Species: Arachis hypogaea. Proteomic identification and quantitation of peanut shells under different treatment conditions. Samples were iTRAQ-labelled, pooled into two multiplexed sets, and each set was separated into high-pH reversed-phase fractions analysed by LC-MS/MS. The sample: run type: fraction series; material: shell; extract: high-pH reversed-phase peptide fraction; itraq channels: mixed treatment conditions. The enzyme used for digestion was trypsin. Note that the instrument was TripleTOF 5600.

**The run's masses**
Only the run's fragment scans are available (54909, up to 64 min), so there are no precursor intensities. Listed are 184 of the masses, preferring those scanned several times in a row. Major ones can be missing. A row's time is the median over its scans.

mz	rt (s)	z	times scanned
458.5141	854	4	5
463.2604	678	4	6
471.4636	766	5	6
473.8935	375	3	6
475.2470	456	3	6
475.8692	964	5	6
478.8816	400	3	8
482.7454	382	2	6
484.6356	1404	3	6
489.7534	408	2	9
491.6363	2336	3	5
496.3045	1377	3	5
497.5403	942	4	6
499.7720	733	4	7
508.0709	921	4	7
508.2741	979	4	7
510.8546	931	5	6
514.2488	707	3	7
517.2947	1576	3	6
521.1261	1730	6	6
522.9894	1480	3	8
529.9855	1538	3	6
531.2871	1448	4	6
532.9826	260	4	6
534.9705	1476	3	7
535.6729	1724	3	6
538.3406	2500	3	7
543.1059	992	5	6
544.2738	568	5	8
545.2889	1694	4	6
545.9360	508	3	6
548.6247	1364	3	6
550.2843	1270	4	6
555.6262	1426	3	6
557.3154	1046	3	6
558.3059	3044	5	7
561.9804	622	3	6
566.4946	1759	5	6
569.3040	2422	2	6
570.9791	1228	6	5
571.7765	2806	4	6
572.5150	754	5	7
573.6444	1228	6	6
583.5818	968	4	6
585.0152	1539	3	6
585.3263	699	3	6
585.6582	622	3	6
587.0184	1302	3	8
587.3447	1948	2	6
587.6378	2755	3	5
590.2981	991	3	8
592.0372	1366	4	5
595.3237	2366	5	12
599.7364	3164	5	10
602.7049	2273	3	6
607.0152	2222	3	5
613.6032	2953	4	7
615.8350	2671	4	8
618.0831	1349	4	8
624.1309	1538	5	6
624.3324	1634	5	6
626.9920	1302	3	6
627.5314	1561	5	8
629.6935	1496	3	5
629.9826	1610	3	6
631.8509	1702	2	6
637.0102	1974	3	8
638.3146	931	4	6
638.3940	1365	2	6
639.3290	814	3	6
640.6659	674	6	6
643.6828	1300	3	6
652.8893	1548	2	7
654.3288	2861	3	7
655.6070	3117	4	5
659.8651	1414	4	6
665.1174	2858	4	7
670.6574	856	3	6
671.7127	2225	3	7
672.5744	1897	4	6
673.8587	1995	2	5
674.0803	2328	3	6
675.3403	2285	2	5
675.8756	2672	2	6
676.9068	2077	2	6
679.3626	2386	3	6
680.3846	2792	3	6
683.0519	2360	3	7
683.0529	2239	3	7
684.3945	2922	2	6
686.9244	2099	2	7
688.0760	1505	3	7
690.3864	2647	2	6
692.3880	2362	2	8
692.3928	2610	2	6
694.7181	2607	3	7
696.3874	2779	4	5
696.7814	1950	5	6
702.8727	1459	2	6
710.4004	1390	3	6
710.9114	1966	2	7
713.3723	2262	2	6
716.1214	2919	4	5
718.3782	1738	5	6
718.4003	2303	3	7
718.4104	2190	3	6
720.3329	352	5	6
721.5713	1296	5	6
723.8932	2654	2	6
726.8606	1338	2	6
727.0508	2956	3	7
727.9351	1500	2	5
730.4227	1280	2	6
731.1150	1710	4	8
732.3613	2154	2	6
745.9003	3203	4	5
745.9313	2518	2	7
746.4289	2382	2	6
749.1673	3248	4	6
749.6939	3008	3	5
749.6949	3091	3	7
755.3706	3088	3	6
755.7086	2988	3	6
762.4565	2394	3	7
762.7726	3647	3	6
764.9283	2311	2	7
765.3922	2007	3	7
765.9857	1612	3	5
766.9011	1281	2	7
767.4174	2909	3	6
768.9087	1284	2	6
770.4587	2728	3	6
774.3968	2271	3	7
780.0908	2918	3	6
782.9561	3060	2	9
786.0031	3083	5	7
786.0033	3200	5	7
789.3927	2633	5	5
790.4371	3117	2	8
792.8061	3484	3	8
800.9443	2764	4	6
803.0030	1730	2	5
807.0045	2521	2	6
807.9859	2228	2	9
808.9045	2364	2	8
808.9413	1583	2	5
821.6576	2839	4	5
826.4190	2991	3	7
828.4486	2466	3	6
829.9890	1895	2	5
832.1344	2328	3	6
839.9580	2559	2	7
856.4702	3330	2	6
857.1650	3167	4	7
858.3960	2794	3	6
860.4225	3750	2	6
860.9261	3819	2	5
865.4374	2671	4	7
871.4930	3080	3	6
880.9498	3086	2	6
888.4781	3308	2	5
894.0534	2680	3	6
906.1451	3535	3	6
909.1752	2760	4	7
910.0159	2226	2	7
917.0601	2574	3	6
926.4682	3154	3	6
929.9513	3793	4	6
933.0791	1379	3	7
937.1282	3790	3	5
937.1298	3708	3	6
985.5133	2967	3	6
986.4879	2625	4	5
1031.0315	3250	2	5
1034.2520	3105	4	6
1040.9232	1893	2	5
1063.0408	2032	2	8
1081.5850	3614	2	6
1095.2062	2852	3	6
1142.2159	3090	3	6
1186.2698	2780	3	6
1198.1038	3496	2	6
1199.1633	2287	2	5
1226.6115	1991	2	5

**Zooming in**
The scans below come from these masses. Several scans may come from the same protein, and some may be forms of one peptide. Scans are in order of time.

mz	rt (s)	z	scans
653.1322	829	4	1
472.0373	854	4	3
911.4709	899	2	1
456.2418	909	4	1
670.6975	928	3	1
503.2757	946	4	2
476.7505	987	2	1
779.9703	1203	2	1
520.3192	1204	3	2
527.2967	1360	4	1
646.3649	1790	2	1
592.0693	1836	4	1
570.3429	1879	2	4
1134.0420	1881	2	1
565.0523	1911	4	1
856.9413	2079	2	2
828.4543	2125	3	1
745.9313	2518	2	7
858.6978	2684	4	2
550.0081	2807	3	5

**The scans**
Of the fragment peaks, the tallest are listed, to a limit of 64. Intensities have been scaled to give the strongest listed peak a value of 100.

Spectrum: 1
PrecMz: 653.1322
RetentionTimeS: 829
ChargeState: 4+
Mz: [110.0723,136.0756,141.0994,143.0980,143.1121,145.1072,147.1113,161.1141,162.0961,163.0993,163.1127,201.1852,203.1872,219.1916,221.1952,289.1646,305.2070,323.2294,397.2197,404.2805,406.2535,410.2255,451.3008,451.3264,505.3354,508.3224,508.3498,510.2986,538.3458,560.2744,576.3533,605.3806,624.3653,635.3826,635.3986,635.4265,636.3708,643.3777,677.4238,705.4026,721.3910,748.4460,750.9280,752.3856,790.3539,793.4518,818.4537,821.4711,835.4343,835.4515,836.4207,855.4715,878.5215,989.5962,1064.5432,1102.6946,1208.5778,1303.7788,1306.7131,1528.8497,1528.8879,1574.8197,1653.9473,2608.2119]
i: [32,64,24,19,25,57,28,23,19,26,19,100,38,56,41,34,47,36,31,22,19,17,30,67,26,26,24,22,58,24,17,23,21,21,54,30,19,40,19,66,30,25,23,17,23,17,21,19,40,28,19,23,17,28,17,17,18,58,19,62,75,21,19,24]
Possible sequences:
#1 (+304.21)-K(+304.21)HDLNSPQILGYPSK(+304.21), probability 80%
#2 (+304.21)-VPMM(+15.99)K(+304.21)EEGK(+304.21)LSK(+304.21), probability 5%
More than one sequence is compatible with the scan.
Peak labels for the leading candidate:
  451.3264 y1 +K(+304.21)
  538.3458 y2 +S
  635.3986 y3 +P
  855.4715 y5 +GY
  989.5962 b3 +(+304.21)-K(+304.21)HD
  1102.6946 b4 +L
  406.2535 b5^3 +N
  1303.7788 b6 +S
  1528.8879 b8 +PQ
  510.2986 b8^3
  821.4711 b9^2 +I
  643.3777 b6-H2O^2
  110.0723 Imm-H
  136.0756 Imm-Y

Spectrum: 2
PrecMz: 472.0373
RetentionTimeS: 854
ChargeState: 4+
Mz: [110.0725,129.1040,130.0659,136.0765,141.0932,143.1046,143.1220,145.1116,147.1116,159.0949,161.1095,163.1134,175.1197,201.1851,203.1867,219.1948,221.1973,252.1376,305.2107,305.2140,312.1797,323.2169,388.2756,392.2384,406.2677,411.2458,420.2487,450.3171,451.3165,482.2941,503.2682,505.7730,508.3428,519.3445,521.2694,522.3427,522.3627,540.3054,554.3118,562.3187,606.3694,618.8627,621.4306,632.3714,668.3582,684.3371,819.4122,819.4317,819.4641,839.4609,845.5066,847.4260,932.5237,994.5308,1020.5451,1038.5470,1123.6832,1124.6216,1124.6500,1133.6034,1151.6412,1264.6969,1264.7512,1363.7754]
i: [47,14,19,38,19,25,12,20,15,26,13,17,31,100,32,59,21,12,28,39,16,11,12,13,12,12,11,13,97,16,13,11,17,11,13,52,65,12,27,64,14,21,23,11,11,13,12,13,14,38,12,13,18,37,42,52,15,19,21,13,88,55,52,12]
Possible sequences:
#1 (+304.21)-SYERPTILVAK(+304.21), probability 99%
Peak labels:
  451.3165 y1 +K(+304.21)
  522.3627 y2 +A
  621.4306 y3 +V
  392.2384 b1 +(+304.21)-S
  684.3371 b3 +YE
  1038.5470 b6 +RPT
  1151.6412 b7 +I
  1264.6969 b8 +L
  1363.7754 b9 +V
  1020.5451 b6-H2O
  1133.6034 b7-H2O
  136.0765 Imm-Y
  305.2107 cleaved tag

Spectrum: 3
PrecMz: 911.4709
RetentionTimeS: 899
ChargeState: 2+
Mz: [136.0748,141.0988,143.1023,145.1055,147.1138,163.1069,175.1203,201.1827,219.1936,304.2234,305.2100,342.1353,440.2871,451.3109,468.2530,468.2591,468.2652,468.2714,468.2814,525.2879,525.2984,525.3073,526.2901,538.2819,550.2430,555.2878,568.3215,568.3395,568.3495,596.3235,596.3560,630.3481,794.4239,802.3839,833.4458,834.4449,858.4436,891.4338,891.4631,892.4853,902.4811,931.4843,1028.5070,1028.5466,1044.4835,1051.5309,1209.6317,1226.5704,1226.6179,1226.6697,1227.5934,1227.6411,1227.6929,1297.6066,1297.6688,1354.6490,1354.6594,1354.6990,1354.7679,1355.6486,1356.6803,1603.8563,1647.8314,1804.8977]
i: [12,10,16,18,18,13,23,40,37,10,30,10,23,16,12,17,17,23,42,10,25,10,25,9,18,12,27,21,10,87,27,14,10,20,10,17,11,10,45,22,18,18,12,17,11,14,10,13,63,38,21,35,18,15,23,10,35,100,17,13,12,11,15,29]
Possible sequences:
#1 (+304.21)-YGAPTHGGFGVGLER, probability 99%
Peak labels:
  175.1203 y1 +R
  630.3481 y6
  834.4449 y8 +GF
  891.4631 y9 +G
  1028.5466 y10 +H
  1226.6179 y12 +PT
  1297.6688 y13 +A
  1354.6990 y14 +G
  468.2714 b1 +(+304.21)-Y
  525.2984 b2 +G
  596.3235 b3 +A
  794.4239 b5 +PT
  931.4843 b6 +H
  1647.8314 b14
  440.2871 a1
  568.3395 a3
  902.4811 prec-H2O^2
  136.0748 Imm-Y
  305.2100 cleaved tag

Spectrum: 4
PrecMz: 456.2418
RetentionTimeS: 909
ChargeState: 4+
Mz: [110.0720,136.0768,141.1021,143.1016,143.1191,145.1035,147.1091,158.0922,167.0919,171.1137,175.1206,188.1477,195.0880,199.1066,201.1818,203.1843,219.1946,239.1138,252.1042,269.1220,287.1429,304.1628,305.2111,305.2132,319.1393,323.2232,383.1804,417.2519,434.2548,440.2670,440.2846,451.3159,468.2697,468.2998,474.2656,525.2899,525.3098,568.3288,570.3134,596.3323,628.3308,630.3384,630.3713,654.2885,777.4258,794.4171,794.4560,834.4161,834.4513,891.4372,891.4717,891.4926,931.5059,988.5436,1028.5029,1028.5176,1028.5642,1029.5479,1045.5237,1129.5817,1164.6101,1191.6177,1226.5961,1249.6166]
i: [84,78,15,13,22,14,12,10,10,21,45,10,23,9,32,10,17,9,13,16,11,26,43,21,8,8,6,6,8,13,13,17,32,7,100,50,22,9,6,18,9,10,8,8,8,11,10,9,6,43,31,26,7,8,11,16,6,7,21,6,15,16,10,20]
Same neutral mass as scan 3, in a different charge state and at about the same time. Shared peaks include scan 3's b1, b2, b3, b6, y1, y8 and y9.
Possible sequences:
#1 (+304.21)-YGAPTHGGFGVGLER, probability 99%
Peak labels:
  175.1206 y1 +R
  304.1628 y2 +E
  417.2519 y3 +L
  474.2656 y4 +G
  777.4258 y7 +FGV
  834.4513 y8 +G
  891.4717 y9 +G
  1028.5176 y10 +H
  1129.5817 y11 +T
  468.2697 b1 +(+304.21)-Y
  525.2899 b2 +G
  596.3323 b3 +A
  931.5059 b6 +PTH
  1045.5237 b8 +GG
  1249.6166 b10 +FG
  158.0922 y1-NH3
  440.2846 a1
  568.3288 a3
  143.1191 int GL-CO
  167.0919 int HG-CO
  171.1137 int GL
  195.0880 int HG
  199.1066 int PT
  239.1138 int TH
  319.1393 int GGFG
  110.0720 Imm-H
  136.0768 Imm-Y
  305.2132 cleaved tag

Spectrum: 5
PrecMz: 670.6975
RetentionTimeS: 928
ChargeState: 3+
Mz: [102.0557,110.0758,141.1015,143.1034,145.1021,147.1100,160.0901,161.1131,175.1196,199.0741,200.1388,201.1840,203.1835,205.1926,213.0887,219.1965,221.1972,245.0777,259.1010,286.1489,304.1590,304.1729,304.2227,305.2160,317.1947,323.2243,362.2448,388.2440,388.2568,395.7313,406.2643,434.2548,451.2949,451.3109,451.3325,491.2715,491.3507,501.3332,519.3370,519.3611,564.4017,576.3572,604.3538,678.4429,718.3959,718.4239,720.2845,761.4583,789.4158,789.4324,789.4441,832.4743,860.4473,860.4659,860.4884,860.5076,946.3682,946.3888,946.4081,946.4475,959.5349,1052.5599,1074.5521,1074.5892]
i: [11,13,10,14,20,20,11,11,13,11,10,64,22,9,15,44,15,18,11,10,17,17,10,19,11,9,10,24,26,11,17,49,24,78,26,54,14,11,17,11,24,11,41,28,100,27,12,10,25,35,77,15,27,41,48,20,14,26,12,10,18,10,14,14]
Possible sequences:
#1 (+304.21)-EGLNAAVDEENIK(+304.21), probability 99%
Peak labels:
  451.3109 y1 +K(+304.21)
  564.4017 y2 +I
  678.4429 y3 +N
  434.2548 b1 +(+304.21)-E
  491.2715 b2 +G
  604.3538 b3 +L
  718.3959 b4 +N
  789.4441 b5 +A
  860.4884 b6 +A
  959.5349 b7 +V
  1074.5892 b8 +D
  395.7313 y4-NH3^2
  406.2643 a1
  576.3572 a3
  832.4743 a6
  102.0557 Imm-E

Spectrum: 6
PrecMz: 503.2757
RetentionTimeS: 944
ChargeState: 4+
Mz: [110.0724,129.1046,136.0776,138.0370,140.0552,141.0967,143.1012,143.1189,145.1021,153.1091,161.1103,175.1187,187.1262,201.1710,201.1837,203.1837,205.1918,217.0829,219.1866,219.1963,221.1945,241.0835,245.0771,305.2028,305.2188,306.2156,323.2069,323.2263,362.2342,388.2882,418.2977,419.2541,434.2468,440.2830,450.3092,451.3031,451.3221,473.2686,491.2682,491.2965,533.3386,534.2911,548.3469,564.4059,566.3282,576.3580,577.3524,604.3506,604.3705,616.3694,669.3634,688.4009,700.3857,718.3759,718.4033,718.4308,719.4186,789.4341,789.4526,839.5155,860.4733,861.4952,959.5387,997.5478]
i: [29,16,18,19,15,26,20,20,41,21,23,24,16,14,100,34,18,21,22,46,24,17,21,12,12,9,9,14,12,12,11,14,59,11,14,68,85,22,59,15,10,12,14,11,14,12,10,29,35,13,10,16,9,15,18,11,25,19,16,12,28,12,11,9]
The same neutral mass as scan 5, at another charge and at about the same time. Shared peaks include that scan's b1, b2, b4, b5, b6, b7, y1 and y2.
Possible sequences:
#1 (+304.21)-EGLNAAVDEENIK(+304.21), probability 99%
Peak labels:
  451.3221 y1 +K(+304.21)
  564.4059 y2 +I
  434.2468 b1 +(+304.21)-E
  491.2682 b2 +G
  604.3705 b3 +L
  718.4033 b4 +N
  789.4341 b5 +A
  860.4733 b6 +A
  959.5387 b7 +V
  473.2686 b2-H2O
  700.3857 b4-H2O
  576.3580 a3

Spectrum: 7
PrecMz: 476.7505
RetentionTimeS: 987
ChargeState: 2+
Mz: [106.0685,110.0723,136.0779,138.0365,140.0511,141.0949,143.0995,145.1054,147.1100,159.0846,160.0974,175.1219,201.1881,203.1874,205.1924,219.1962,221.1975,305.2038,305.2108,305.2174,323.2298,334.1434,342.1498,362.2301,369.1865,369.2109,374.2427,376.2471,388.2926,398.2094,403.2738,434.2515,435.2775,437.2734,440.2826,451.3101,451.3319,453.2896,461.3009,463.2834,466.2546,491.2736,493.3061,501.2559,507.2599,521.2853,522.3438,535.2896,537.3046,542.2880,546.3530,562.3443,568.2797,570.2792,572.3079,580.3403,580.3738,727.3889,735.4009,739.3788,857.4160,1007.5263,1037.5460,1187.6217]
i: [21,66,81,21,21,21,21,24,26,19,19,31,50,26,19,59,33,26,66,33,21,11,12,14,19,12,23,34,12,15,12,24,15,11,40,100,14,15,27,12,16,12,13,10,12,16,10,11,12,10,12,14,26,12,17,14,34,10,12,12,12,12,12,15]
Possible sequences: no confident match

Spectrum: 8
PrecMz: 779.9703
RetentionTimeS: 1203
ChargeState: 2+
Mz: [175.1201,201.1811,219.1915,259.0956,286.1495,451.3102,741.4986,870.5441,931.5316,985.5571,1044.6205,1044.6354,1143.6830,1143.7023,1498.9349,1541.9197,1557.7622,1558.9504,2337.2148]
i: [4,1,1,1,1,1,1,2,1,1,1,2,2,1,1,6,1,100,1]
Possible sequences:
#1 (+304.21)-IRDEILVIQR, probability 90%
Peak labels:
  175.1201 y1 +R
  741.4986 y6
  870.5441 y7 +E
  985.5571 y8 +D
  1044.6354 b6
  1143.7023 b7 +V
  286.1495 y2-NH3
  1558.9504 prec

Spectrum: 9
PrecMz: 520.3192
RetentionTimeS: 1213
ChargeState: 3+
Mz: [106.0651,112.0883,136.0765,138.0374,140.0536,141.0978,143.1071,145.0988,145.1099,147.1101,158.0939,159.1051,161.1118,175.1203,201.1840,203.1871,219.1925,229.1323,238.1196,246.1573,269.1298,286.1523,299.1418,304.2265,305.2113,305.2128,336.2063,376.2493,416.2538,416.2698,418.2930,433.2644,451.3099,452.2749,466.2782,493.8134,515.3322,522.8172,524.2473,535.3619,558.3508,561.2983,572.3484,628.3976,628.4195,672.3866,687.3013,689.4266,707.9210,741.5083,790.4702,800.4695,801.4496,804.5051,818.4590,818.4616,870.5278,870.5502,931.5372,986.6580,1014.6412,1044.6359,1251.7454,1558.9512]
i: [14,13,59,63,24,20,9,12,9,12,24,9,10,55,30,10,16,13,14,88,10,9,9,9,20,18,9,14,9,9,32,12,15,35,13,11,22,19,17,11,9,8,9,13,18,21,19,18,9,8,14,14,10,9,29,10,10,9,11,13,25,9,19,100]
The same neutral mass as scan 8, at another charge and at about the same time. Recurring here: scan 8's b6, y1, y6 and y7.
Possible sequences:
#1 (+304.21)-IRDEILVIQR, probability 99%
Peak labels:
  175.1203 y1 +R
  416.2538 y3 +IQ
  515.3322 y4 +V
  628.4195 y5 +L
  741.5083 y6 +I
  870.5502 y7 +E
  418.2930 b1 +(+304.21)-I
  689.4266 b3 +RD
  818.4616 b4 +E
  931.5372 b5 +I
  466.2782 b5^2
  1044.6359 b6 +L
  522.8172 b6^2
  572.3484 b7^2 +V
  158.0939 y1-NH3
  286.1523 y2-NH3
  672.3866 b3-NH3
  336.2063 b3-H2O^2
  800.4695 b4-H2O
  801.4496 b4-NH3
  790.4702 a4
  1558.9512 prec
  112.0883 Imm-R-NH3
  305.2128 cleaved tag

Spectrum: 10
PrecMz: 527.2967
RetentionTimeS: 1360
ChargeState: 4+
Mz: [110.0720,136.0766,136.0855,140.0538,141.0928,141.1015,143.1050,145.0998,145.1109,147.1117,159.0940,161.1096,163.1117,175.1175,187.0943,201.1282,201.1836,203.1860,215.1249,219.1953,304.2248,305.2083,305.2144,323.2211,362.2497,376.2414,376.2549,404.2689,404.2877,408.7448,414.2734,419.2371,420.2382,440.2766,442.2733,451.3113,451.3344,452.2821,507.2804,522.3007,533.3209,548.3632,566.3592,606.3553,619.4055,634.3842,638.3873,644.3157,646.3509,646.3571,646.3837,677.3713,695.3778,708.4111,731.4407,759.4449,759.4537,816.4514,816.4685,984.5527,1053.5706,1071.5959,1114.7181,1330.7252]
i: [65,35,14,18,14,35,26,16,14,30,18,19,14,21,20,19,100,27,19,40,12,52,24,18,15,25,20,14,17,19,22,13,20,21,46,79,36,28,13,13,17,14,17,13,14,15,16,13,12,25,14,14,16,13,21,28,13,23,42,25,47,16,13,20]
Possible sequences:
#1 (+304.21)-HFGLGPASINIEDK(+304.21), probability 99%
Peak labels:
  451.3113 y1 +K(+304.21)
  695.3778 y3 +ED
  442.2733 b1 +(+304.21)-H
  646.3571 b3 +FG
  759.4449 b4 +L
  816.4685 b5 +G
  408.7448 b5^2
  984.5527 b7 +PA
  1071.5959 b8 +S
  677.3713 y3-H2O
  1330.7252 y10-NH3
  1053.5706 b8-H2O
  414.2734 a1
  110.0720 Imm-H
  305.2144 cleaved tag

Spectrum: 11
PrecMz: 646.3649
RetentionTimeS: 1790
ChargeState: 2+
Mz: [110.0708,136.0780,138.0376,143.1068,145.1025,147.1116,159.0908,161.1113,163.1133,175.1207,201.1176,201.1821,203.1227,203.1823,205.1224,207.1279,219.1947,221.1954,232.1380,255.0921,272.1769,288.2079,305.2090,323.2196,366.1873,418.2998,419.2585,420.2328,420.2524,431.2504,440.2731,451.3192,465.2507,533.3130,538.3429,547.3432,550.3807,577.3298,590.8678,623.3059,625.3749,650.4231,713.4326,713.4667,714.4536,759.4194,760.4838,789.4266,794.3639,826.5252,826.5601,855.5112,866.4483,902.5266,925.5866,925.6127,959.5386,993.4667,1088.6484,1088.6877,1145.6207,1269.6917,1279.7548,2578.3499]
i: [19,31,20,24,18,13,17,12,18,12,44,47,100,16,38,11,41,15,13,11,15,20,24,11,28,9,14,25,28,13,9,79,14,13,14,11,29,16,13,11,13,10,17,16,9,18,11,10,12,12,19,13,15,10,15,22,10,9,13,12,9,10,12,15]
Possible sequences: unidentified

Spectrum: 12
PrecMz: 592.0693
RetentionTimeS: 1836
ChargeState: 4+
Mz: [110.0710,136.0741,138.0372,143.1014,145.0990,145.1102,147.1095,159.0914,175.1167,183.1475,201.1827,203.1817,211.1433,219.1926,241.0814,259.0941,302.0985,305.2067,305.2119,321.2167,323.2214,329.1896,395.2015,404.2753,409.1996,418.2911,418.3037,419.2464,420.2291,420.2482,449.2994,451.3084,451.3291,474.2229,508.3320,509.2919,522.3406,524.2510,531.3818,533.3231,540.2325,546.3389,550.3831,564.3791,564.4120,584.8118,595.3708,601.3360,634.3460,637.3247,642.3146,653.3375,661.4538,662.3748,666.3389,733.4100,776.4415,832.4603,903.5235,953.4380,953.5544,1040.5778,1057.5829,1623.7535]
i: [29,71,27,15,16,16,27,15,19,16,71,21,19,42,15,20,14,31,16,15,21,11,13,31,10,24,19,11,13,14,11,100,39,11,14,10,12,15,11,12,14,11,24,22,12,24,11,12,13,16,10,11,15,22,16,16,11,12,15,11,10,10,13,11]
Possible sequences:
#1 (+304.21)-DLEAVAHQYPFEPLK(+304.21), probability 99%
Peak labels:
  564.4120 y2 +LK(+304.21)
  661.4538 y3 +P
  533.3231 b2 +(+304.21)-DL
  662.3748 b3 +E
  733.4100 b4 +A
  832.4603 b5 +V
  903.5235 b6 +A
  1040.5778 b7 +H
  584.8118 b8^2 +Q
  666.3389 b9^2 +Y
  509.2919 y6-NH3^2
  110.0710 Imm-H
  136.0741 Imm-Y
  305.2119 cleaved tag

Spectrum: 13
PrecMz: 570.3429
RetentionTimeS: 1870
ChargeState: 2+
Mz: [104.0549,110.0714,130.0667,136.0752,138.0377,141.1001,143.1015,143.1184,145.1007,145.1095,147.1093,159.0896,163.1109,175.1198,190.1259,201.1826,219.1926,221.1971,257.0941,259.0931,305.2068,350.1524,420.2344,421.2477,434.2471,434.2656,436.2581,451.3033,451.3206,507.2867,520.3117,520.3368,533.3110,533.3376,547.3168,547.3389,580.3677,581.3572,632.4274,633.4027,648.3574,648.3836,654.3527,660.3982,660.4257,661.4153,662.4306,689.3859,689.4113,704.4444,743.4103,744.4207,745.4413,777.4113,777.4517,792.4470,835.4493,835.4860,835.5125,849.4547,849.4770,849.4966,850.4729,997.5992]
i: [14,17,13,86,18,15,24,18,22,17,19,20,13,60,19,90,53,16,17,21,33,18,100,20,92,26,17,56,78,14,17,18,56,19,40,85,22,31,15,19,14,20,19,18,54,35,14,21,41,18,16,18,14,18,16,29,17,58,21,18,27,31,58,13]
Possible sequences:
#1 (+304.21)-MAFLVVR, probability 90%
Peak labels:
  175.1198 y1 +R
  633.4027 y5
  704.4444 y6 +A
  436.2581 b1 +(+304.21)-M
  507.2867 b2 +A
  654.3527 b3 +F
  104.0549 Imm-M

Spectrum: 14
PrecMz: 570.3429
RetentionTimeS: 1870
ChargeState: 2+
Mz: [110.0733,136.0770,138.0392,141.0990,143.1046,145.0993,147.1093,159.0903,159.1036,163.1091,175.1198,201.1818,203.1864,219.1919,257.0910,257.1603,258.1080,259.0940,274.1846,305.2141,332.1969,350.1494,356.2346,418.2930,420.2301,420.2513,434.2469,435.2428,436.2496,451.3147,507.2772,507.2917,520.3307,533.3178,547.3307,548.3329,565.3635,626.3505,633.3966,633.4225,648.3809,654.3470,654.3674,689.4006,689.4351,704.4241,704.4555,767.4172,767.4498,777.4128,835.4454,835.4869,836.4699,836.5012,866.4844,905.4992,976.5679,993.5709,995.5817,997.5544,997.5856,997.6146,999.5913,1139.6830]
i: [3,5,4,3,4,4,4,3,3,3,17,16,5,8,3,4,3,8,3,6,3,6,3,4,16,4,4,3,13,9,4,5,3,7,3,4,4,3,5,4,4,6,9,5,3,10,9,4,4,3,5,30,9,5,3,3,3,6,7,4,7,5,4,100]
The same precursor as scan 13 and at about the same time. Shared peaks include that scan's b1, b2, b3, y1, y5 and y6.
Possible sequences:
#1 (+304.21)-MAFLVVR, probability 98%
Peak labels:
  175.1198 y1 +R
  274.1846 y2 +V
  633.3966 y5 +FLV
  704.4555 y6 +A
  436.2496 b1 +(+304.21)-M
  507.2917 b2 +A
  654.3674 b3 +F
  767.4498 b4 +L
  257.1603 y2-NH3
  356.2346 y3-NH3
  305.2141 cleaved tag

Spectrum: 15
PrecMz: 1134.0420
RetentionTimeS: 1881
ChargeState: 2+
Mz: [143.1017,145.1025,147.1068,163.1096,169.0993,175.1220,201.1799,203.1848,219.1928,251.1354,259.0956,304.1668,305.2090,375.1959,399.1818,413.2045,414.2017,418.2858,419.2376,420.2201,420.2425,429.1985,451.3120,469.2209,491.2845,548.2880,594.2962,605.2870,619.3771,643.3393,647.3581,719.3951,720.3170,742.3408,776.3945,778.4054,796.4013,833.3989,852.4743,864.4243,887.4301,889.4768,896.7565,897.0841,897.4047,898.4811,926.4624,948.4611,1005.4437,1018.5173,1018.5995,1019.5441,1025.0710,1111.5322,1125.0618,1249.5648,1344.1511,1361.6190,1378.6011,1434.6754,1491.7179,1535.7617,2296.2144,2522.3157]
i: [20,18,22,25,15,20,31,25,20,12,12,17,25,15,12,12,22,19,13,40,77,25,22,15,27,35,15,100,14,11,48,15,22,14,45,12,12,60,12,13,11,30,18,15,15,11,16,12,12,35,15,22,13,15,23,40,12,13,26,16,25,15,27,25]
Possible sequences:
#1 (+304.21)-DAGVEIEPFGDLN(+0.98)TEAER, probability 99%
Peak labels:
  175.1220 y1 +R
  304.1668 y2 +E
  375.1959 y3 +A
  605.2870 y5 +TE
  720.3170 y6 +N(+0.98)
  833.3989 y7 +L
  1005.4437 y9 +GD
  1249.5648 y11 +PF
  1378.6011 y12 +E
  1491.7179 y13 +I
  420.2425 b1 +(+304.21)-D
  491.2845 b2 +A
  548.2880 b3 +G
  647.3581 b4 +V
  776.3945 b5 +E
  889.4768 b6 +I
  1018.5173 b7 +E
  1125.0618 prec-H2O^2
  305.2090 cleaved tag

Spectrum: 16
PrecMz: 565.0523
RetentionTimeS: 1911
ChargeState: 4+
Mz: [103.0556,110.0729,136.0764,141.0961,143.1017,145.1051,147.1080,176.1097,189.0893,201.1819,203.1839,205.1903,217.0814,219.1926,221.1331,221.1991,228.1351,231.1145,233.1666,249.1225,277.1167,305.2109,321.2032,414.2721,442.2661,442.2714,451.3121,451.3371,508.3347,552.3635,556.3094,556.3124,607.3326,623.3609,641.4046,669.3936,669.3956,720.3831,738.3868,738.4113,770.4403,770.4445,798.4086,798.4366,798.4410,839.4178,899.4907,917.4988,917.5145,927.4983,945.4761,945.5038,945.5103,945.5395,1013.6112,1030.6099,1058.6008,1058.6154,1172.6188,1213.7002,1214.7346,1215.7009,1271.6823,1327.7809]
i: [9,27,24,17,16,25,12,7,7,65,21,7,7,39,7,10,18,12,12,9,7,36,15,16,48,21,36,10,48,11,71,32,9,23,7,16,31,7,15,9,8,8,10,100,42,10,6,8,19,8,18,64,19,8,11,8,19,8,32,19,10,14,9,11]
Possible sequences:
#1 (+304.21)-HNLEFINVFTDDGK(+304.21), probability 99%
Peak labels:
  451.3121 y1 +K(+304.21)
  508.3347 y2 +G
  623.3609 y3 +D
  738.3868 y4 +D
  442.2714 b1 +(+304.21)-H
  556.3124 b2 +N
  669.3956 b3 +L
  798.4410 b4 +E
  945.5103 b5 +F
  1058.6008 b6 +I
  1172.6188 b7 +N
  1271.6823 b8 +V
  720.3831 y4-H2O
  927.4983 b5-H2O
  414.2721 a1
  641.4046 a3
  770.4403 a4
  917.5145 a5
  110.0729 Imm-H
  305.2109 cleaved tag

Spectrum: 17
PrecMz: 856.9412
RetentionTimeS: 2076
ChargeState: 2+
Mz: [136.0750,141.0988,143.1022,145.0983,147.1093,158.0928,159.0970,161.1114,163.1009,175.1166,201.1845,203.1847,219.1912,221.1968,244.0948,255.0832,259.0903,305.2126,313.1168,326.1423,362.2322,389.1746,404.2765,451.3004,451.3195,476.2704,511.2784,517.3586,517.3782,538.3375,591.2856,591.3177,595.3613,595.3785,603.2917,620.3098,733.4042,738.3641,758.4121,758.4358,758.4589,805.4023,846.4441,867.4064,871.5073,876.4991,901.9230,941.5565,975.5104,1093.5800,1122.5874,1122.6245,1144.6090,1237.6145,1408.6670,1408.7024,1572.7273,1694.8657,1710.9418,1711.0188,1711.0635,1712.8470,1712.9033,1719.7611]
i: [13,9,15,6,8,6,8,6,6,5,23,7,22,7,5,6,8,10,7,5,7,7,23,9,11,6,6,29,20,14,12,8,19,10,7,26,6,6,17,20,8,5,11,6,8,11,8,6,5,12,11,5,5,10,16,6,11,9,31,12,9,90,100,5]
Possible sequences:
#1 (+304.21)-GNDFELIPFGSGR, probability 90%
Peak labels:
  175.1166 y1 +R
  620.3098 y6
  733.4042 y7 +I
  975.5104 y9 +EL
  1122.5874 y10 +F
  1237.6145 y11 +D
  362.2322 b1 +(+304.21)-G
  476.2704 b2 +N
  738.3641 b4 +DF
  867.4064 b5 +E
  1093.5800 b7 +LI
  158.0928 y1-NH3
  603.2917 y6-NH3
  305.2126 cleaved tag

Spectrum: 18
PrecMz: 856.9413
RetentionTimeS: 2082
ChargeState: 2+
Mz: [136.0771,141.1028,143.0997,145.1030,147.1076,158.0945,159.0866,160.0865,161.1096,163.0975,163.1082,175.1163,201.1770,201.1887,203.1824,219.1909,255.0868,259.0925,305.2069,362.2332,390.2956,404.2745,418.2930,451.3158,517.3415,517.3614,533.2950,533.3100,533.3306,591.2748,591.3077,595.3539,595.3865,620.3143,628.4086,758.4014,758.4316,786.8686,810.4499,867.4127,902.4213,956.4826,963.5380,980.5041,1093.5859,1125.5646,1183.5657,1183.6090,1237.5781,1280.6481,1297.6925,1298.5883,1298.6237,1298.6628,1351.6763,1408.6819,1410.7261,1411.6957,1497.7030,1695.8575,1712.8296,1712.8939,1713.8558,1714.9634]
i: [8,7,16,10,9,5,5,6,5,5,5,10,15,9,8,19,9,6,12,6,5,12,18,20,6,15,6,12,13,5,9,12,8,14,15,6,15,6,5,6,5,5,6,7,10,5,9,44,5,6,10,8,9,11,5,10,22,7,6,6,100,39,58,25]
Same precursor as scan 17 and at about the same time. Recurring here: that scan's b1, b5, b7, y1 and y6.
Possible sequences:
#1 (+304.21)-GNDFELIPFGSGR, probability 90%
Peak labels:
  175.1163 y1 +R
  620.3143 y6
  1351.6763 y12
  362.2332 b1 +(+304.21)-G
  591.3077 b3 +ND
  867.4127 b5 +FE
  980.5041 b6 +L
  1093.5859 b7 +I
  158.0945 y1-NH3
  1712.8939 prec

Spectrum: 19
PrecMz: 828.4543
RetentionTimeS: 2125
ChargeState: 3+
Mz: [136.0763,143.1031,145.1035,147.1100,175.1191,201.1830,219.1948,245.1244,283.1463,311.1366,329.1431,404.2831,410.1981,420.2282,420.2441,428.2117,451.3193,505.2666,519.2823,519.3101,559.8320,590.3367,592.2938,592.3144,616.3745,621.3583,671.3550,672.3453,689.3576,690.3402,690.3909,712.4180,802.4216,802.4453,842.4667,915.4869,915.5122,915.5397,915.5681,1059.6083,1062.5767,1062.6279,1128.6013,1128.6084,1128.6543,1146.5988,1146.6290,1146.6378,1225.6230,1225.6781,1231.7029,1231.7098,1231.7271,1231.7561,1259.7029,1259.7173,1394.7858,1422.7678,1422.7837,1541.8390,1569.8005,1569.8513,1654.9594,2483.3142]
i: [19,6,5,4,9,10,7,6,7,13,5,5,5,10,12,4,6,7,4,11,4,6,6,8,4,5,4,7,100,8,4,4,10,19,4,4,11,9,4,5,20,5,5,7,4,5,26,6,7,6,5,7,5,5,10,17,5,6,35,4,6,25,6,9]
Possible sequences:
#1 (+304.21)-DVVGGDRTSSSSSSHLRK(+304.21), probability 55%
Peak labels:
  451.3193 y1 +K(+304.21)
  559.8320 y7^2
  690.3909 y10^2 +SSS
  420.2441 b1 +(+304.21)-D
  519.3101 b2 +V

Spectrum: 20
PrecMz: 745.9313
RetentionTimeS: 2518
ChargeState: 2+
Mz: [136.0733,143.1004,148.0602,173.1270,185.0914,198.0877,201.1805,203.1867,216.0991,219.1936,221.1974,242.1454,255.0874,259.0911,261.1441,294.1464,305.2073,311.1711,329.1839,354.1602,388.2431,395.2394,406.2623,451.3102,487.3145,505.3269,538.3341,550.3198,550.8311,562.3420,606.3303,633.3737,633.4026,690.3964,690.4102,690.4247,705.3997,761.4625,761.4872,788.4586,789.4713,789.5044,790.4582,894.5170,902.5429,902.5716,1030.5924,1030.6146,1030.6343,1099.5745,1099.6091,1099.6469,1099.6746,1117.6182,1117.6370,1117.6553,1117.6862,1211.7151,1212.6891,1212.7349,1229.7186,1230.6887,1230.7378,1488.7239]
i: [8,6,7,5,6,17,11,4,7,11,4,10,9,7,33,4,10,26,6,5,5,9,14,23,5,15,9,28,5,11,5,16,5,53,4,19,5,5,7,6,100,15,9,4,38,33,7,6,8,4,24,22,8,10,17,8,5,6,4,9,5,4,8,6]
Possible sequences:
#1 (+304.21)-TVGAGVIQSIIE, probability 99%
Peak labels:
  148.0602 y1 +E
  261.1441 y2 +I
  406.2623 b1 +(+304.21)-T
  505.3269 b2 +V
  562.3420 b3 +G
  690.4102 b5 +AG
  789.4713 b6 +V
  902.5716 b7 +I
  1030.6146 b8 +Q
  1117.6553 b9 +S
  1230.7378 b10 +I
  487.3145 b2-H2O
  1099.6469 b9-H2O
  1212.7349 b10-H2O
  311.1711 int IQS-H2O
  329.1839 int IQS

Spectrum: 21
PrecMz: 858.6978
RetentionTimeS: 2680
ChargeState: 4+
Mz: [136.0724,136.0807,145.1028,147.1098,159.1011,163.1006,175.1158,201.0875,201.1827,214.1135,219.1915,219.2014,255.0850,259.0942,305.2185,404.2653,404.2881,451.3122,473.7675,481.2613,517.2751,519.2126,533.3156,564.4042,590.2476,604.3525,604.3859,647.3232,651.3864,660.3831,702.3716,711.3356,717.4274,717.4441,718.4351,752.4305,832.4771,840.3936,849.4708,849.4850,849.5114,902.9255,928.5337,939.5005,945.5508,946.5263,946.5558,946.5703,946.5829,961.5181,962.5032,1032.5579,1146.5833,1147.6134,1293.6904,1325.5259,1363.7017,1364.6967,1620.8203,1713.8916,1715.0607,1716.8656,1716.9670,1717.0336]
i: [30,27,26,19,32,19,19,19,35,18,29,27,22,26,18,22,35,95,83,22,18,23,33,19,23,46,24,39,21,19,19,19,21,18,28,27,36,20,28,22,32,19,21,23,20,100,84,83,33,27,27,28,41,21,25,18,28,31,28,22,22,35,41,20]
Possible sequences:
#1 (+304.21)-VIEWEDFESELARLSSLSSALNEAK(+304.21), probability 35%
Peak labels:
  451.3122 y1 +K(+304.21)
  651.3864 y3 +EA
  832.4771 b4
  961.5181 b5 +E
  1146.5833 b17-NH3^2

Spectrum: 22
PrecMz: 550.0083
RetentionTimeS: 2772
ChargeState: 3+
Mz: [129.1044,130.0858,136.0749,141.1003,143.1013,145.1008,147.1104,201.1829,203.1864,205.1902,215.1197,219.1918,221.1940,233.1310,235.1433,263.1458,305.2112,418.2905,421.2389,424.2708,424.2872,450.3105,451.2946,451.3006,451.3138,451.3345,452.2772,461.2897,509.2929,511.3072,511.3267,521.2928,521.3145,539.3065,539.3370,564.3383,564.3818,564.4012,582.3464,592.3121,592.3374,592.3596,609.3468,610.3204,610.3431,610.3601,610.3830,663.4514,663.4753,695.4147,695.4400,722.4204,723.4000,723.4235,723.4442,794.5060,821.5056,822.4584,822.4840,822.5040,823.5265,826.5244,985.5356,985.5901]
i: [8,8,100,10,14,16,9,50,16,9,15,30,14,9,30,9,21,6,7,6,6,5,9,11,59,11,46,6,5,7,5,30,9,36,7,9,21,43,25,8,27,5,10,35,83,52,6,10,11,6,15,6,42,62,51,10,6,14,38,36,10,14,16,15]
Possible sequences:
#1 (+304.21)-FSAIVYVLK(+304.21), probability 99%
Peak labels:
  451.3138 y1 +K(+304.21)
  564.4012 y2 +L
  663.4753 y3 +V
  826.5244 y4 +Y
  452.2772 b1 +(+304.21)-F
  539.3065 b2 +S
  610.3431 b3 +A
  723.4442 b4 +I
  822.5040 b5 +V
  511.3267 y6-NH3^2
  521.2928 b2-H2O
  592.3374 b3-H2O
  424.2872 a1
  511.3072 a2
  582.3464 a3
  794.5060 a5
  136.0749 Imm-Y
  305.2112 cleaved tag

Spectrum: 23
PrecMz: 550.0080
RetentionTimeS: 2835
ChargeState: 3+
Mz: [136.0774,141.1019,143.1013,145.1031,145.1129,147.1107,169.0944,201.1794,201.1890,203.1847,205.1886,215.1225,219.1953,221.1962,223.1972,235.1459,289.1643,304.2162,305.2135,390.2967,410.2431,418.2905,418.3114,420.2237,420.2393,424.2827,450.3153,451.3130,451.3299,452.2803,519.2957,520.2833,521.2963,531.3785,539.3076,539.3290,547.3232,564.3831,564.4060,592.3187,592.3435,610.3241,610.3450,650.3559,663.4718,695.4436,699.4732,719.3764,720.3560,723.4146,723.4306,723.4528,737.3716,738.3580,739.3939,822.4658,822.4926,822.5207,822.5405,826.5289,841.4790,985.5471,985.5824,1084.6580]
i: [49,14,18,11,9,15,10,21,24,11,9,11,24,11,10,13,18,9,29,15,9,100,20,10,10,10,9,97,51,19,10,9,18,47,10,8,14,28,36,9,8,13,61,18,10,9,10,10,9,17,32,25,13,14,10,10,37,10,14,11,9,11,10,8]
The same precursor as scan 22. Shared peaks include scan 22's b2, b3, b4, b5, y1, y2, y3 and y4.
Possible sequences:
#1 (+304.21)-FSAIVYVLK(+304.21), probability 99%
Peak labels:
  451.3130 y1 +K(+304.21)
  564.4060 y2 +L
  663.4718 y3 +V
  826.5289 y4 +Y
  452.2803 b1 +(+304.21)-F
  539.3076 b2 +S
  610.3450 b3 +A
  723.4306 b4 +I
  822.4926 b5 +V
  985.5824 b6 +Y
  521.2963 b2-H2O
  592.3435 b3-H2O
  424.2827 a1
  136.0774 Imm-Y
  305.2135 cleaved tag

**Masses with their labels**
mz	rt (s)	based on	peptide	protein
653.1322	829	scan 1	(+304.21)-K(+304.21)HDLNSPQILGYPSK(+304.21) (uncertain)	Uncharacterized protein (A0A444ZVR5), if the peptide is right
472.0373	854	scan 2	(+304.21)-SYERPTILVAK(+304.21)	Uncharacterized protein (A0A444ZVR5)
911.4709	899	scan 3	(+304.21)-YGAPTHGGFGVGLER	aspartate--tRNA ligase (A0A445CWQ9)
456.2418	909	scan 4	(+304.21)-YGAPTHGGFGVGLER	aspartate--tRNA ligase (A0A445CWQ9)
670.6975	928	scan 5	(+304.21)-EGLNAAVDEENIK(+304.21)	Valine--tRNA ligase, mitochondrial (A0A445B1V1)
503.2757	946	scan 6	(+304.21)-EGLNAAVDEENIK(+304.21)	Valine--tRNA ligase, mitochondrial (A0A445B1V1)
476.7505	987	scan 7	unlabelled	-
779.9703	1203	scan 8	(+304.21)-IRDEILVIQR	Uncharacterized protein (A0A444ZVR5)
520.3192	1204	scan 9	(+304.21)-IRDEILVIQR	Uncharacterized protein (A0A444ZVR5)
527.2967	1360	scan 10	(+304.21)-HFGLGPASINIEDK(+304.21)	RNA helicase (A0A445EVK0)
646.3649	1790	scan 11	unlabelled	-
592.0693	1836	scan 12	(+304.21)-DLEAVAHQYPFEPLK(+304.21)	aspartate--tRNA ligase (A0A445CWQ9)
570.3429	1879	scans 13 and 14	(+304.21)-MAFLVVR	aspartate--tRNA ligase (A0A445CWQ9)
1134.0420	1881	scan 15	(+304.21)-DAGVEIEPFGDLN(+0.98)TEAER	aspartate--tRNA ligase (A0A445CWQ9)
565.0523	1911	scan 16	(+304.21)-HNLEFINVFTDDGK(+304.21)	Valine--tRNA ligase, mitochondrial (A0A445B1V1)
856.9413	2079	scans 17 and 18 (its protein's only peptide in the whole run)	(+304.21)-GNDFELIPFGSGR	Cytochrome P450 (A0A444YGE0) (rests on one peptide)
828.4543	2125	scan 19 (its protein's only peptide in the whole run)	(+304.21)-DVVGGDRTSSSSSSHLRK(+304.21) (uncertain)	Polygalacturonase (A0A444YHK1), if the peptide is right (rests on one peptide)
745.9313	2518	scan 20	(+304.21)-TVGAGVIQSIIE	Elongation factor Tu (A0A445AB33)
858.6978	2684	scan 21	(+304.21)-VIEWEDFESELARLSSLSSALNEAK(+304.21) (only a guess)	-
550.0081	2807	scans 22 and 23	(+304.21)-FSAIVYVLK(+304.21)	Elongation factor Tu (A0A445AB33)

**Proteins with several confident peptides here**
- Scans 2, 8 and 9: 2 peptides of Uncharacterized protein (Ahy_B03g062802, A0A444ZVR5). These scans cover residues 684-693 and 1046-1056 of its 1479 residues. Scan 1 may belong here too.
- Scans 3, 4, 12, 13, 14 and 15: 4 peptides of aspartate--tRNA ligase (Ahy_A06g030553, A0A445CWQ9). These scans cover residues 115-121, 369-383, 402-419 and 506-520 of its 546 residues.
- Scans 5, 6 and 16: 2 peptides of Valine--tRNA ligase, mitochondrial (Ahy_A10g047195, A0A445B1V1). These scans cover residues 392-405 and 474-486 of its 1047 residues.
- Scans 20, 22 and 23: 2 peptides of Elongation factor Tu (Ahy_B03g068713, A0A445AB33). These scans cover residues 395-403 and 478-489 of its 489 residues.